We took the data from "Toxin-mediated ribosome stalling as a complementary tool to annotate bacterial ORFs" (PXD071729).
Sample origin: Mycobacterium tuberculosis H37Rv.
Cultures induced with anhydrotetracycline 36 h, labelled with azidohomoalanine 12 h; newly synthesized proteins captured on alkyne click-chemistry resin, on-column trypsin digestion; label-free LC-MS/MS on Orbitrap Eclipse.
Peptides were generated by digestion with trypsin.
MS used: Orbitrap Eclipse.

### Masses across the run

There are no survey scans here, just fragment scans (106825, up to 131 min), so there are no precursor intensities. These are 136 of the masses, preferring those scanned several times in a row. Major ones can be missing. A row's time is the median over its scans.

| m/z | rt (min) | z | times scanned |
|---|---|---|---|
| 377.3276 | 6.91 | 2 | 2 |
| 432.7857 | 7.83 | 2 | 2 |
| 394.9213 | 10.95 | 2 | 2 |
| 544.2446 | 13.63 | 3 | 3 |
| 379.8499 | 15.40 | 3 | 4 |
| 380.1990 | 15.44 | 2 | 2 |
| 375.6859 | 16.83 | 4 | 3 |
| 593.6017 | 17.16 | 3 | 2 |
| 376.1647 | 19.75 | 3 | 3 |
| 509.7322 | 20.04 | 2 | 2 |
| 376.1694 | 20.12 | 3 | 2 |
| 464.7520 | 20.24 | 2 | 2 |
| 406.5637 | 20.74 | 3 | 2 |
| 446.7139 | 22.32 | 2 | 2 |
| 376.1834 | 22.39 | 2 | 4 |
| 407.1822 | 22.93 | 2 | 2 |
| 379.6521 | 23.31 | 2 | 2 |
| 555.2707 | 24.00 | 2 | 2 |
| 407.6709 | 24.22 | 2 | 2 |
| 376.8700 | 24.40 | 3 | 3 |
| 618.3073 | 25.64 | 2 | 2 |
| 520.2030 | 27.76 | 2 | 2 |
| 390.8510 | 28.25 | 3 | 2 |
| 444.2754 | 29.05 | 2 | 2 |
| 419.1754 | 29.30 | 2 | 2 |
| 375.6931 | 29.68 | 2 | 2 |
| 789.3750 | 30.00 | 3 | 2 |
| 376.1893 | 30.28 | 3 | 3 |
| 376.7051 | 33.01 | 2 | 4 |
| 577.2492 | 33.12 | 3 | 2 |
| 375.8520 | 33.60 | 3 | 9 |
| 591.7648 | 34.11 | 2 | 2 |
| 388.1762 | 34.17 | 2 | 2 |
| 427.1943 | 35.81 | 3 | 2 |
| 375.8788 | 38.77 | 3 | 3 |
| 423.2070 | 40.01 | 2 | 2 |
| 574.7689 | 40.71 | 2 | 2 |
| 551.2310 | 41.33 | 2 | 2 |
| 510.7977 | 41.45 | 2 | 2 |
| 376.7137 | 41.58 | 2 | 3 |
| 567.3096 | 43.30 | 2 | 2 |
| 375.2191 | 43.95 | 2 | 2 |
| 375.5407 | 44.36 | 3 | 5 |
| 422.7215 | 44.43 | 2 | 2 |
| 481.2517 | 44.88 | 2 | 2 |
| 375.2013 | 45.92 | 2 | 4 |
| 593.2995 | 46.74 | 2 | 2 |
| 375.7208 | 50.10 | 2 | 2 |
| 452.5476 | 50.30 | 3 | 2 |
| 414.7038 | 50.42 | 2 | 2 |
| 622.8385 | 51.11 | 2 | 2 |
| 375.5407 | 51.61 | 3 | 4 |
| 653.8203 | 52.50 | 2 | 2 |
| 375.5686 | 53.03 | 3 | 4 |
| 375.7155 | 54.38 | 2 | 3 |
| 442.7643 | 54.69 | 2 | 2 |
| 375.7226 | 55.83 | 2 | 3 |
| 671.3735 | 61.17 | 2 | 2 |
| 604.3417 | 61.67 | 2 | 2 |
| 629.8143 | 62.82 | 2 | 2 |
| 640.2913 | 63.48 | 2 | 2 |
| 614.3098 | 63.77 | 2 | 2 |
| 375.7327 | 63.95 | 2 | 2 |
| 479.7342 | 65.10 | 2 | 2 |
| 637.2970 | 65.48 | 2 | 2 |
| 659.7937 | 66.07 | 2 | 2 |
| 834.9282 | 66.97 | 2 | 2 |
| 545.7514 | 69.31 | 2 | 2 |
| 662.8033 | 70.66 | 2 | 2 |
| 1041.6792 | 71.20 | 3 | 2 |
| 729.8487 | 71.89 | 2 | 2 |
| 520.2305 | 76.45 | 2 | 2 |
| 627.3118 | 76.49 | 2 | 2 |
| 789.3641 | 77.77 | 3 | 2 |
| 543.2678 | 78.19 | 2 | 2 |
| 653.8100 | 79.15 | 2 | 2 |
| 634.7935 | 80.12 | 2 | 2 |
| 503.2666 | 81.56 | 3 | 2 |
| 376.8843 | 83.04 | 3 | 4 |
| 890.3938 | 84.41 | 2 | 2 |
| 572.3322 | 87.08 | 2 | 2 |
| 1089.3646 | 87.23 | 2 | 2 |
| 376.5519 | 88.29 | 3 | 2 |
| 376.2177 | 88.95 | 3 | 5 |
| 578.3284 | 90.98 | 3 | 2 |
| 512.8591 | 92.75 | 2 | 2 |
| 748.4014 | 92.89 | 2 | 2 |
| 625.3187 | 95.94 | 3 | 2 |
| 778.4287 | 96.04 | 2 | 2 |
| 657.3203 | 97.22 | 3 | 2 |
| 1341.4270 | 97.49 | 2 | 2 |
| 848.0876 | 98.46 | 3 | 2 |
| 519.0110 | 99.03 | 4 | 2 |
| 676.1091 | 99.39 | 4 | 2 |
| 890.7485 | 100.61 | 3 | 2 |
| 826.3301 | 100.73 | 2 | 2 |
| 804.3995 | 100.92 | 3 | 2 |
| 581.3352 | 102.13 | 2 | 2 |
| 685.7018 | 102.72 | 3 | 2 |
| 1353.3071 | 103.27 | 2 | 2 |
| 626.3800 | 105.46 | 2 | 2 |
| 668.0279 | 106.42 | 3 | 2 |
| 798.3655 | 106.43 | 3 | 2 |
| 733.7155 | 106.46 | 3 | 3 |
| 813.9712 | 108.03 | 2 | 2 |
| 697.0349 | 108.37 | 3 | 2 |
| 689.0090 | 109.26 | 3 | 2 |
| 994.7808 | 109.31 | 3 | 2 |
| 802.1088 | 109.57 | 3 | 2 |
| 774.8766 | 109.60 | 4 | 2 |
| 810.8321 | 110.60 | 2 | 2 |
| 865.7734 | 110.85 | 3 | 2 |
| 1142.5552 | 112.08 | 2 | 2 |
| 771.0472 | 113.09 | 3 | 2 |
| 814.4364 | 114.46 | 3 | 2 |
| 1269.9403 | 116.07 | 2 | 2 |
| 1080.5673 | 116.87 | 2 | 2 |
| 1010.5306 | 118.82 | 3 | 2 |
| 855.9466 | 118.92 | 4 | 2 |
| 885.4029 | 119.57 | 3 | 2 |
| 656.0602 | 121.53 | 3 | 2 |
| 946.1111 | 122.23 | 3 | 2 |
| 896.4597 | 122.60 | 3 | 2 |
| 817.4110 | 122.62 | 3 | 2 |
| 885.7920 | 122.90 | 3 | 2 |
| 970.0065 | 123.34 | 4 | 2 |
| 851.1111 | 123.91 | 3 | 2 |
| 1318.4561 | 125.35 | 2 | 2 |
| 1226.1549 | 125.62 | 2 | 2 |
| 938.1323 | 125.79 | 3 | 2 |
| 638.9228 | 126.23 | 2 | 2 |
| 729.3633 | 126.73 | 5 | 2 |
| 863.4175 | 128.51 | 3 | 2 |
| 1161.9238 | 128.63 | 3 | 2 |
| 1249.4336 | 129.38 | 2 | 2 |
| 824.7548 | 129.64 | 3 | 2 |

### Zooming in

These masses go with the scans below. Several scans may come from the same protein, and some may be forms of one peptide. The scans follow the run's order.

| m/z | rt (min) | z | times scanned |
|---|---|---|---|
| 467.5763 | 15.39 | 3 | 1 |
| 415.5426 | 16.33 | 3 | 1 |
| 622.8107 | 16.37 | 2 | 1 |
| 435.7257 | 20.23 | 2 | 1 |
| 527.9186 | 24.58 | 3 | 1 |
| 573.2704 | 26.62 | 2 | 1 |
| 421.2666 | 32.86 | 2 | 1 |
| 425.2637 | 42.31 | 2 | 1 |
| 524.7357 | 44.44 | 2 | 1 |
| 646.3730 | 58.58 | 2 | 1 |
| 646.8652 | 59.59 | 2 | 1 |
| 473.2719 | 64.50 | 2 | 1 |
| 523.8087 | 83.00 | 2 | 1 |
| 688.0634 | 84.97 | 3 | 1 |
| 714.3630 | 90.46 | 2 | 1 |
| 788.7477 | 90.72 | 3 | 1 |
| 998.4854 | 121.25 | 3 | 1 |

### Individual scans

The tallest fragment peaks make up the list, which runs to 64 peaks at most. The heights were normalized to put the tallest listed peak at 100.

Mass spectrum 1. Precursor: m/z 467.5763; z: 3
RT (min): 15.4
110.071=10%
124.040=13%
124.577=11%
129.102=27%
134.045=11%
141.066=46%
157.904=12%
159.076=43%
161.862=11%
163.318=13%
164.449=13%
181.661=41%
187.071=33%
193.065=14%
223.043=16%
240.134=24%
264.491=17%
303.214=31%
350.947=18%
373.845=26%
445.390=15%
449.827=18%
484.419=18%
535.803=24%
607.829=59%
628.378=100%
Peak annotations:
159.076 a2
187.071 b2
303.214 y2
535.803 y9(2+)
607.829 y11(2+)
628.378 y5
Top candidate: GEGSGQEKPVEKR
Confidence: 90%
Next best: nothing close
From: Uncharacterized protein Rv2083 (Rv2083, P9WLK3) (or a close relative)

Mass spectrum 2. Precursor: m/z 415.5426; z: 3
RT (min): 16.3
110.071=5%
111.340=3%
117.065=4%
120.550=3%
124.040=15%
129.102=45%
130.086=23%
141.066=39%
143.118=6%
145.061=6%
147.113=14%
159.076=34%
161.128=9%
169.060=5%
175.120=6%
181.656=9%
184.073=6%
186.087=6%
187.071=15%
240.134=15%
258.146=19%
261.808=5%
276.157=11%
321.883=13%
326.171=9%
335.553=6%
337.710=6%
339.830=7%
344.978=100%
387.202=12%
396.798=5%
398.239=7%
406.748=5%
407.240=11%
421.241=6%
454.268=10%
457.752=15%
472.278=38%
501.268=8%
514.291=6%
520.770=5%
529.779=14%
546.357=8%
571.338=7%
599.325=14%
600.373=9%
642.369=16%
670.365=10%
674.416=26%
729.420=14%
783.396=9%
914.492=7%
Against scan 1, the neutral mass is about 156.10 Da lighter. Recurring here: scan 1's b2. Shifted by that mass, divided by the ion's charge: that scan's y2 to 147.113 (y1 here), y5 to 472.278 (y4 here), y9(2+) to 457.752 (y8(2+) here), y11(2+) to 529.779 (y10(2+) here).
Peak annotations:
129.102 y1-H2O
130.086 y1-NH3
147.113 y1
159.076 a2
169.060 b2-H2O
187.071 b2
258.146 y2-H2O
276.157 y2
326.171 internal PVE
454.268 y4-H2O
457.752 y8(2+)
472.278 y4
501.268 y9(2+)
520.770 y10-H2O(2+)
529.779 y10(2+)
600.373 y5
729.420 y6
914.492 y8
Top candidate: GEGSGQEKPVEK
Confidence: 99%
Next best: nothing close
From: Uncharacterized protein Rv2083 (Rv2083, P9WLK3) (or a close relative)

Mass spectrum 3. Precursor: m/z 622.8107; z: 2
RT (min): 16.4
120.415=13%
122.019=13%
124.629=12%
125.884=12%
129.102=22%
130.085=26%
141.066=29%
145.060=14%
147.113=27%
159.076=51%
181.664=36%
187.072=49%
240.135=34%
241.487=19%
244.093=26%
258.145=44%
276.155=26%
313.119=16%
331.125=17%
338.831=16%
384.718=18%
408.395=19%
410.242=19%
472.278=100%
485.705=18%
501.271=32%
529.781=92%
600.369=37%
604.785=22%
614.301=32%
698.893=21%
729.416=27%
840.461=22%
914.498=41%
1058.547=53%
Same neutral mass as scan 2, at another charge and at about the same time. Recurring here: that scan's y1, y2, y4, y5, y6, y8, y9(2+) and y10(2+).
Peak annotations:
129.102 y1-H2O
130.085 y1-NH3
145.060 internal GS
147.113 y1
159.076 a2
187.072 b2
244.093 b3
258.145 y2-H2O
276.155 y2
313.119 b4-H2O
331.125 b4
472.278 y4
501.271 y9(2+)
529.781 y10(2+)
600.369 y5
614.301 parent-NH3(2+)
729.416 y6
914.498 y8
1058.547 y10
Top candidate: GEGSGQEKPVEK
Confidence: 99%
Next best: nothing close
From: Uncharacterized protein Rv2083 (Rv2083, P9WLK3) (or a close relative)

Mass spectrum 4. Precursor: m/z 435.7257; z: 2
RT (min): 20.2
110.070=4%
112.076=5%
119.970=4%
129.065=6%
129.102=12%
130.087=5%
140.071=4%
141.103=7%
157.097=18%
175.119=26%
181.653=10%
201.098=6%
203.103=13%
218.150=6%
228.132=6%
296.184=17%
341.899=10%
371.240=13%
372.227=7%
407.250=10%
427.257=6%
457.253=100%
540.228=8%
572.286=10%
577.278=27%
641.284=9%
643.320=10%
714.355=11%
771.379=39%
Peak annotations:
129.065 internal GA
129.102 a2
157.097 b2
175.119 y1
228.132 b3
457.253 y4
572.286 y5
643.320 y6
714.355 y7
771.379 y8
Top candidate: VGAADPNAR
Confidence: 99%
Next best: nothing close
From: Gamma-glutamyl-hercynylcysteine sulfoxide hydrolase (egtC, O69670)

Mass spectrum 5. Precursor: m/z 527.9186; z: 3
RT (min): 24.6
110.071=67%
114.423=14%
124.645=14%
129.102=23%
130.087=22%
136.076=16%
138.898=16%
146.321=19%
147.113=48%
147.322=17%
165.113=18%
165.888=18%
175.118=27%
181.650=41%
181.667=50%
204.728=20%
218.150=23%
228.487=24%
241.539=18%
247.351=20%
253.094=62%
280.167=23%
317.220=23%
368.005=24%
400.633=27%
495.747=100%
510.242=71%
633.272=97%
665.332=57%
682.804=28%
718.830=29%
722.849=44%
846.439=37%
Peak annotations:
110.071 immonium H
129.102 y1-H2O
130.087 y1-NH3
136.076 immonium Y
147.113 y1
218.150 y2
253.094 b2
317.220 y3
633.272 b11(2+)
665.332 y12(2+)
682.804 b12(2+)
722.849 y13(2+)
Top candidate: HDTGYGHRPEDVAK
Confidence: 90%
Next best: nothing close
From: Conserved protein (Rv0443, O53728)

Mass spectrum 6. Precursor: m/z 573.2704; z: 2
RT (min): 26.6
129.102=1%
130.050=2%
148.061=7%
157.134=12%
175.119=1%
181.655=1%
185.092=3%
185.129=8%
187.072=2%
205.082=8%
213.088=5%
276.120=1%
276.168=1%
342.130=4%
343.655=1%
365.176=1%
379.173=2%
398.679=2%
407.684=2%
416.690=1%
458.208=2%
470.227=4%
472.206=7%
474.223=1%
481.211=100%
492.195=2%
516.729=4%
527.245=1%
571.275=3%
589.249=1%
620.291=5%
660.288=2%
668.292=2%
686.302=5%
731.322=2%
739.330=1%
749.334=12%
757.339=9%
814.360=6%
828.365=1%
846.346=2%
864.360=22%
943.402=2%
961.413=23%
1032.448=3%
Peak annotations:
130.050 y1-H2O
148.061 y1
157.134 a2
185.092 internal PD-CO
185.129 b2
187.072 y2-H2O
205.082 y2
213.088 internal PD
276.120 y3
342.130 internal PDE
470.227 internal PDEK
472.206 y9-H2O(2+)
474.223 internal DEKT
481.211 y9(2+)
492.195 y5
516.729 y10(2+)
571.275 internal PDEKT
620.291 y6
686.302 internal PDEKTD
731.322 y7-H2O
749.334 y7
846.346 y8-H2O
864.360 y8
943.402 y9-H2O
961.413 y9
1032.448 y10
Top candidate: IAPDEKTDAGE
Confidence: 99%
Next best: nothing close
From: Uncharacterized protein Rv2083 (Rv2083, P9WLK3) (or a close relative)

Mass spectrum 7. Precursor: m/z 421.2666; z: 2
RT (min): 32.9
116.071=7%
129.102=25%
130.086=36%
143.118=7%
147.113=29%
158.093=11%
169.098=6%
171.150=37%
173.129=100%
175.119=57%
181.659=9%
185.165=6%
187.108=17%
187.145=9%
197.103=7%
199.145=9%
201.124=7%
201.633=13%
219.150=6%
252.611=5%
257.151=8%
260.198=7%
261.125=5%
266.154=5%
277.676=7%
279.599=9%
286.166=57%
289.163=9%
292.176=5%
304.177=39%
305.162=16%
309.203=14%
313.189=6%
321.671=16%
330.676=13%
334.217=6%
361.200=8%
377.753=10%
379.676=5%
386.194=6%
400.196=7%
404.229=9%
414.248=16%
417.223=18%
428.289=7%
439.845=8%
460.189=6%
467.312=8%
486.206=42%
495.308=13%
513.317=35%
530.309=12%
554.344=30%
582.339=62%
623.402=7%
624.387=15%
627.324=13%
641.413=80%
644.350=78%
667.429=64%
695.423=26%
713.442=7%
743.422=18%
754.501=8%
Peak annotations:
129.102 y1-H2O
130.086 y1-NH3
147.113 y1
173.129 a2
201.124 b2
260.198 y2
377.753 y7(2+)
414.248 b4
428.289 y4
554.344 a6
582.339 b6
624.387 y6-NH3
641.413 y6
667.429 a7
695.423 b7
754.501 y7
Top candidate: SLGRPAIK
Confidence: 99%
Next best: nothing close
From: Probable acyl-CoA dehydrogenase FadE23 (fadE23, P95186)

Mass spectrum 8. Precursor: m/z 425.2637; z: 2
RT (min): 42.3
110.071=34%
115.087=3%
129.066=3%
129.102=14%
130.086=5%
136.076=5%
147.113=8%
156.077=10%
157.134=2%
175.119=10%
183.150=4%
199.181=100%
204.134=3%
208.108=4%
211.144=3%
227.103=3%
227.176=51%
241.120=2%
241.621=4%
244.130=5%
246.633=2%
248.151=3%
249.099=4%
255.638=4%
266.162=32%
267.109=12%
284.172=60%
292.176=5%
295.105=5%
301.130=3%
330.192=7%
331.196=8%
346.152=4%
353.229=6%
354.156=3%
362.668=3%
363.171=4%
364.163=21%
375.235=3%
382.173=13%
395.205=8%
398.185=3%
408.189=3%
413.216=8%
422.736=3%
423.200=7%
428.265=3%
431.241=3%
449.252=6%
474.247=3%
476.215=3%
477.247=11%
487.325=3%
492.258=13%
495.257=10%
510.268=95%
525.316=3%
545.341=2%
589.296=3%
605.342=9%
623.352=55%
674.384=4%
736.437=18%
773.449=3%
Peak annotations:
110.071 immonium H
129.102 y1-H2O
130.086 y1-NH3
147.113 y1
183.150 internal LP-CO
199.181 a2
211.144 internal LP
227.103 internal PE
227.176 b2
246.633 y4-H2O(2+)
249.099 internal EH-H2O
255.638 y4(2+)
266.162 y2-H2O
267.109 internal EH
284.172 y2
346.152 internal PEH-H2O
364.163 internal PEH
395.205 y3-H2O
413.216 y3
477.247 internal LPEH
492.258 y4-H2O
510.268 y4
605.342 y5-H2O
623.352 y5
736.437 y6
Top candidate: ILLPEHK
Confidence: 99%
Next best: nothing close
From: Uncharacterized protein Rv2083 (Rv2083, P9WLK3) (or a close relative)

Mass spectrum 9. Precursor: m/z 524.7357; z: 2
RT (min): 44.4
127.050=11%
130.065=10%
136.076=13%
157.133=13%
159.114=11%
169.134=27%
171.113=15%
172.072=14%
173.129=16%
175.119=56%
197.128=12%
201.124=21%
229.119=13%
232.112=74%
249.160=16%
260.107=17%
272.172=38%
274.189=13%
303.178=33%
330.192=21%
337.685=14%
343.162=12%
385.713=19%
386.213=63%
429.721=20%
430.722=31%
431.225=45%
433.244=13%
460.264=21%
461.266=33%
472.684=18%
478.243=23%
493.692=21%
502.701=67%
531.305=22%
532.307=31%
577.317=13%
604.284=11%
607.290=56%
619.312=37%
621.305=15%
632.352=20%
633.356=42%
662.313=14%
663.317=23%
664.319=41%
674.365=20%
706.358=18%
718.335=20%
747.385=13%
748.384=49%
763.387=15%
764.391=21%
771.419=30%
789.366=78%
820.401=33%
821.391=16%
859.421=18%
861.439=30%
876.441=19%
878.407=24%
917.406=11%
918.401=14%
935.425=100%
Peak annotations:
175.119 y1
232.112 a2
260.107 b2
303.178 y3
604.284 y5
789.366 y7
Top candidate: C(cam)VANWDGAR
Confidence: 99%
Next best: nothing close
From: Ribosomal RNA small subunit methyltransferase E (rsmE, P9WGX1)
Likely interfering peptide: IDNVETMAR, charge 2, m/z 524.76; its peaks: b2 229.119, b3 343.162, y4 478.243, y5 607.290, y6 706.358, y7 820.401, y8 935.425

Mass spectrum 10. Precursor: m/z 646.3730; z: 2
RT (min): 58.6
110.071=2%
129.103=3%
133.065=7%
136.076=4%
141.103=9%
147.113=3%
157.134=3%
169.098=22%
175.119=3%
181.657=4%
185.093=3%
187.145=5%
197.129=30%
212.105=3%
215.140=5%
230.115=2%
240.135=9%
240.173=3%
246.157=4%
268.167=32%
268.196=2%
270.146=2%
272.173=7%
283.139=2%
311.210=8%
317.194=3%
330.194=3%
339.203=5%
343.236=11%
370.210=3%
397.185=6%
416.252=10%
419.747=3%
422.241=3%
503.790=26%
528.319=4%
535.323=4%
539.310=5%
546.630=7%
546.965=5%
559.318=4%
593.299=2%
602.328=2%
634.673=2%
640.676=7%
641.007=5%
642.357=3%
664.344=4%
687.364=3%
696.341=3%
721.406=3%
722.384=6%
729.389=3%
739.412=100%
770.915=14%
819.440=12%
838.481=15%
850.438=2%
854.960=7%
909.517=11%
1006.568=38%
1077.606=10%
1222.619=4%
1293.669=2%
Peak annotations:
129.103 y1-H2O
141.103 internal AP-CO
147.113 y1
169.098 internal AP
187.145 a2
197.129 b2-H2O
212.105 internal PN
215.140 b2
240.135 internal APA
268.167 b3-H2O
270.146 internal TAP
283.139 internal GQP
339.203 internal APAV
343.236 y3
370.210 y7(2+)
397.185 internal PNGQ
419.747 y8(2+)
503.790 y10(2+)
528.319 y5
535.323 b6-H2O
539.310 y11(2+)
642.357 y6
722.384 y7-NH3
739.412 y7
838.481 y8
909.517 y9
1006.568 y10
1077.606 y11
Top candidate: LTAPAVPNGQPVK
Confidence: 99%
Next best: nothing close
From: Uncharacterized protein Rv2083 (Rv2083, P9WLK3)

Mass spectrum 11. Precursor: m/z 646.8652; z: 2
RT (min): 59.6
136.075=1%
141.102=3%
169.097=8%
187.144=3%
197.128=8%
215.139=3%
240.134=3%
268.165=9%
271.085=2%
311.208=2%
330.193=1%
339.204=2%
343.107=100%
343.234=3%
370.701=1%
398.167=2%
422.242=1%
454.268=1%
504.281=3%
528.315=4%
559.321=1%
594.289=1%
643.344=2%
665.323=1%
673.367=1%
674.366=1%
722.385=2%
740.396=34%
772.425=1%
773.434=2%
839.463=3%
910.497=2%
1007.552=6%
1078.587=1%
Relative to scan 10, the neutral mass is about 0.98 Da heavier. Recurring here: that scan's b2, y3 and y5. Moved by the same mass, divided by the ion's charge: that scan's y6 to 643.344, y7 to 740.396, y7(2+) to 370.701, y8 to 839.463, y9 to 910.497.
Peak annotations:
187.144 a2
197.128 b2-H2O
215.139 b2
240.134 internal APA
268.165 b3-H2O
339.204 internal APAV
343.234 y3
370.701 y7(2+)
398.167 internal PN(deam)GQ
454.268 b5
504.281 y10(2+)
528.315 y5
594.289 internal PN(deam)GQPV
643.344 y6
740.396 y7
839.463 y8
910.497 y9
1007.552 y10
1078.587 y11
Top candidate: LTAPAVPN(deam)GQPVK
Confidence: 99%
Next best: nothing close
From: Uncharacterized protein Rv2083 (Rv2083, P9WLK3)

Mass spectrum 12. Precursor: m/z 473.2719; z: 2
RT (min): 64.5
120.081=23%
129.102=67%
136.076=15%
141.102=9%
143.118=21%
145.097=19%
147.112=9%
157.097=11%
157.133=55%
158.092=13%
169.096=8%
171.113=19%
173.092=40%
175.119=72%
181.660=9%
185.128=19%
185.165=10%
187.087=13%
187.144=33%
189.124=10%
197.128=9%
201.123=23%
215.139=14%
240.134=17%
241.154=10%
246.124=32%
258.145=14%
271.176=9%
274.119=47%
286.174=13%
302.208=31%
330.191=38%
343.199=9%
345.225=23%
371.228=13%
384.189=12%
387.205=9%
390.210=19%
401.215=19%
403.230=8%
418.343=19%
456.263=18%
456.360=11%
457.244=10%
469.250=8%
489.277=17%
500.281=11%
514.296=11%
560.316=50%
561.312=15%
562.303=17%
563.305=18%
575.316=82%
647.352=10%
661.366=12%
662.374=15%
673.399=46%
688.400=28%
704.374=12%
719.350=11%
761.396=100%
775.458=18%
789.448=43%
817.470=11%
Peak annotations:
129.102 a2
157.097 b2
158.092 y1-NH3
175.119 y1
240.134 b3-H2O
258.145 b3
286.174 internal LTA
371.228 b4
403.230 y3
457.244 y4-NH3
575.316 y5
688.400 y6
789.448 y7
Top candidate: GVTLTALDR
Confidence: 99%
Next best: nothing close
From: Gamma-glutamyl-hercynylcysteine sulfoxide hydrolase (egtC, O69670)

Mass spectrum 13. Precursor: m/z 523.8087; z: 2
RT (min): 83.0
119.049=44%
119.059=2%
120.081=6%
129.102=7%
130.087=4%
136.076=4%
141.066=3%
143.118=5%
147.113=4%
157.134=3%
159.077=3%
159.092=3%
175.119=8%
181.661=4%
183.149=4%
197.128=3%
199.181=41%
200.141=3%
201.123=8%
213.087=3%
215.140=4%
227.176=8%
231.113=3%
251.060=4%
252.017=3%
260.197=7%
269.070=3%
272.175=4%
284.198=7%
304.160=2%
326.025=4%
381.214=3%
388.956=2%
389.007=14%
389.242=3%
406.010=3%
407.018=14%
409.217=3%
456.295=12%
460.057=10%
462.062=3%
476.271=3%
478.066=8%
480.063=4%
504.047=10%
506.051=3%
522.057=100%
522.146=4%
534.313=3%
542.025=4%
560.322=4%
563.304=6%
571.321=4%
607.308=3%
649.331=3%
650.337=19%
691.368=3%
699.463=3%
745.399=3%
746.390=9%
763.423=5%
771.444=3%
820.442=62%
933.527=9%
Peak annotations:
129.102 y1-H2O
130.087 y1-NH3
147.113 y1
199.181 a2
227.176 b2
260.197 y2
284.198 b3
389.242 y3
476.271 y4
563.304 y5
650.337 y6
746.390 y7-NH3
763.423 y7
820.442 y8
933.527 y9
Top candidate: LLGLSSSELK
Confidence: 99%
Next best: nothing close
From: Probable acyl-CoA dehydrogenase FadE23 (fadE23, P95186)

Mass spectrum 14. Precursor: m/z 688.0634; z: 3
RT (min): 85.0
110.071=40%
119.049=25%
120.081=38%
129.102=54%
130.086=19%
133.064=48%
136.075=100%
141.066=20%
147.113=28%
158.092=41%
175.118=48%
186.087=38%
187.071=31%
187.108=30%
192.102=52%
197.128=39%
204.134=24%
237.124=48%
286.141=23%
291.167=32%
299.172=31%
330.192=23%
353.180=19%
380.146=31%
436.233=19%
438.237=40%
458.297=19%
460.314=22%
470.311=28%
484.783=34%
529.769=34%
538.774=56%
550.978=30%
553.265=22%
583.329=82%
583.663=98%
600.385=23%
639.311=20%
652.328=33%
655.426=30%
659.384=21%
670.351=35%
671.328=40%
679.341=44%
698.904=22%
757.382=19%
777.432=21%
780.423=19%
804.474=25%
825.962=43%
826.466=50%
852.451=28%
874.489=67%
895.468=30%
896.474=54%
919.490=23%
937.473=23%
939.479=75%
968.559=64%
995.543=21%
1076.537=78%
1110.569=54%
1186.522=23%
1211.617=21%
Peak annotations:
158.092 y1-NH3
175.118 y1
197.128 b2-H2O
470.311 y4
484.783 y9(2+)
583.329 y17(3+)
583.663 y17(3+)+i
655.426 y6
777.432 y15(2+)
825.962 y16(2+)
826.466 y16(2+)+i
874.489 y17(2+)
968.559 y9
Top candidate: LTVPPSAPTTKPTDGKPVVR selected as M+1
Confidence: 90%
Next best: nothing close
From: Uncharacterized protein Rv2083 (Rv2083, P9WLK3) (or a close relative)

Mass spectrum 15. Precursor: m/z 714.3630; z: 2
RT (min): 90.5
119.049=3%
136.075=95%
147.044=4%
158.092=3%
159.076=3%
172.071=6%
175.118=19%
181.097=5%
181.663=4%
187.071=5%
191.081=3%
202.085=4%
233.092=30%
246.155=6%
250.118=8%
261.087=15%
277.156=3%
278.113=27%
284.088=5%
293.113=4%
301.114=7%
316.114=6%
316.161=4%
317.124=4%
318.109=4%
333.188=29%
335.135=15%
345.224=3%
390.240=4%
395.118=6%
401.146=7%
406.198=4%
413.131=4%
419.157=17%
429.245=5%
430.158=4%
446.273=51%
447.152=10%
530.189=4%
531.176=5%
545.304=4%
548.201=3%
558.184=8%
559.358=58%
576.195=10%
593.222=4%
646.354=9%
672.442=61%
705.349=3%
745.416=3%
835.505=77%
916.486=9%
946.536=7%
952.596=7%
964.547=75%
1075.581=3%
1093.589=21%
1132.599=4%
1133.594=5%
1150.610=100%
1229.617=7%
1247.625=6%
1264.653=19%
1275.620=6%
Peak annotations:
136.075 immonium Y
158.092 y1-NH3
159.076 internal SA
172.071 internal NG
175.118 y1
187.071 internal GE
246.155 y2
250.118 a2
261.087 b2-NH3
277.156 internal YL
278.113 b2
293.113 internal EY
301.114 internal NGE
316.114 internal GEE
316.161 y3-NH3
317.124 b3-H2O
318.109 b3-NH3
333.188 y3
335.135 b3
390.240 internal YLI
406.198 internal EYL
429.245 y4-NH3
430.158 internal NGEE
446.273 y4
447.152 b4-NH3
559.358 y5
576.195 b5-NH3
593.222 b5
672.442 y6
835.505 y7
946.536 y8-H2O
964.547 y8
1075.581 y9-H2O
1093.589 y9
1132.599 y10-H2O
1133.594 y10-NH3
1150.610 y10
1247.625 y11-NH3
1264.653 y11
Top candidate: YNGEEYLILSAR
Confidence: 99%
Next best: nothing close
From: Co-chaperonin GroES (groES, P9WPE5)

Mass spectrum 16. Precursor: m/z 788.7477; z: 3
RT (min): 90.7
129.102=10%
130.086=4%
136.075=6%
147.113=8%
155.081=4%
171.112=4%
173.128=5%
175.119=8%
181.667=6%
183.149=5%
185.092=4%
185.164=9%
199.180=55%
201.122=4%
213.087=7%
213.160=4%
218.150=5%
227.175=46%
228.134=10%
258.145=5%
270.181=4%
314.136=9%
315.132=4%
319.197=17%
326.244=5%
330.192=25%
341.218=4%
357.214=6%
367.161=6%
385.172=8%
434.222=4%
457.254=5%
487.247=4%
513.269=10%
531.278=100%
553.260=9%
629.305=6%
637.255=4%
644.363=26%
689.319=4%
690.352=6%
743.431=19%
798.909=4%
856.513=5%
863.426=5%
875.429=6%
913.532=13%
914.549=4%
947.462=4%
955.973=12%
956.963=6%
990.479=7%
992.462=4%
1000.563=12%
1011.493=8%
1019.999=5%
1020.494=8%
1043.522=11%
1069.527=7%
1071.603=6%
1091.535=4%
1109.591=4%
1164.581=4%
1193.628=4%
Peak annotations:
129.102 y1-H2O
130.086 y1-NH3
147.113 y1
171.112 internal GL
185.092 internal PD-CO
185.164 internal LV-CO
199.180 a2
201.122 y2-NH3
213.087 internal PD
213.160 internal LV
218.150 y2
227.175 b2
228.134 internal VQ
258.145 internal SGL
270.181 internal GLV
314.136 internal PDT
315.132 internal ANE
319.197 y3
326.244 b3
341.218 internal LVQ
357.214 internal SGLV
385.172 internal PDTA
434.222 y4
513.269 y5-H2O
531.278 y5
644.363 y6
743.431 y7
798.909 y16(2+)
856.513 y8
863.426 y17(2+)
913.532 y9
947.462 y19-NH3(2+)
955.973 y19(2+)
990.479 b9
1000.563 y10
1011.493 y20-NH3(2+)
1019.999 y20(2+)
1020.494 y20(2+)+i
1069.527 y21(2+)
1071.603 y11
1091.535 b10
Top candidate: ILVQANEAETTTASGLVIPDTAK with a sodium ion in place of a proton (+21.982 Da); the site is not settled
Confidence: 90%
Next best: nothing close
From: Co-chaperonin GroES (groES, P9WPE5)

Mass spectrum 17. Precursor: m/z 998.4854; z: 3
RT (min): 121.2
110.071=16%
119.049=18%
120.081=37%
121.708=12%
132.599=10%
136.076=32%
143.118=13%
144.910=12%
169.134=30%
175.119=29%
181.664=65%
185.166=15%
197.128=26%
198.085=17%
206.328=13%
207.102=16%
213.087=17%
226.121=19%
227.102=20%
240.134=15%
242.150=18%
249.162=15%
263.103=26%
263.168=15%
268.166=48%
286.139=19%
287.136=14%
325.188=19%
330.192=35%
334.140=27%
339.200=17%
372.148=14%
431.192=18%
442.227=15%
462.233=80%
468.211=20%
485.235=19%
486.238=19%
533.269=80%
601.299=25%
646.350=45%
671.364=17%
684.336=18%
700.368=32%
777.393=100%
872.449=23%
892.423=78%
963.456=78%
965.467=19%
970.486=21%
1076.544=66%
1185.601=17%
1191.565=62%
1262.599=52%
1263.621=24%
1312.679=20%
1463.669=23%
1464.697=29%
Peak annotations: no assignments
Top candidate: unidentified
Seems to contain ions of: FDAPVAVAADNLIMTGGSADLADMIAGTER, charge 3, m/z 998.15; its peaks: y1 175.119, b2 263.103, b3 334.140, b4 431.192, y4 462.233, y5 533.269, b6 601.299, y6 646.350, b7 700.368, y7 777.393, y8 892.423, y9 963.456, y10 1076.544, y11 1191.565, y12 1262.599

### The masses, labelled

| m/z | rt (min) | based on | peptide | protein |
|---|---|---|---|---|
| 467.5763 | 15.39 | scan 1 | GEGSGQEKPVEKR | Rv2083 (or a close relative) |
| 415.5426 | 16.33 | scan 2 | GEGSGQEKPVEK | Rv2083 (or a close relative) |
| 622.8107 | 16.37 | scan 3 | GEGSGQEKPVEK | Rv2083 (or a close relative) |
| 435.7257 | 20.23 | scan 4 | VGAADPNAR | egtC |
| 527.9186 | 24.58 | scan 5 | HDTGYGHRPEDVAK | Conserved protein (O53728) |
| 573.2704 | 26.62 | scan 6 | IAPDEKTDAGE | Rv2083 (or a close relative) |
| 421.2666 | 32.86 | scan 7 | SLGRPAIK | fadE23 |
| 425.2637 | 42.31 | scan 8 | ILLPEHK | Rv2083 (or a close relative) |
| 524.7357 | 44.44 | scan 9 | C(cam)VANWDGAR | rsmE |
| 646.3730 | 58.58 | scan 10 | LTAPAVPNGQPVK | Rv2083 |
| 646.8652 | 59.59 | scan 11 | LTAPAVPN(deam)GQPVK | Rv2083 |
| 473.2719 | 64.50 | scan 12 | GVTLTALDR | egtC |
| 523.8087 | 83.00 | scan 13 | LLGLSSSELK | fadE23 |
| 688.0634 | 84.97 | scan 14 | LTVPPSAPTTKPTDGKPVVR selected as M+1 | Rv2083 (or a close relative) |
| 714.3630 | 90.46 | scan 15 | YNGEEYLILSAR | groES |
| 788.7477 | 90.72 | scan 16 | ILVQANEAETTTASGLVIPDTAK with a sodium ion in place of a proton (+21.982 Da); the site is not settled | groES |
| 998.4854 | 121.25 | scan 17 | unassigned | - |

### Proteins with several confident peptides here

- Scans 1, 2, 3, 6, 8, 10, 11 and 14: 6 peptides of Uncharacterized protein Rv2083 (Rv2083, P9WLK3). These scans cover residues 243-268, 271-290, 293-299 and 304-314 of its 314 residues. 5 of the peptides could also come from a close relative.
- Scans 4 and 12: 2 peptides of Gamma-glutamyl-hercynylcysteine sulfoxide hydrolase (egtC, O69670). These scans cover residues 155-163 and 220-228 of its 233 residues.
- Scans 7 and 13: 2 peptides of Probable acyl-CoA dehydrogenase FadE23 (fadE23, P95186). These scans cover residues 183-190 and 392-401 of its 401 residues.
- Scans 15 and 16: 2 peptides of Co-chaperonin GroES (groES, P9WPE5). These scans cover residues 13-35 and 81-92 of its 100 residues.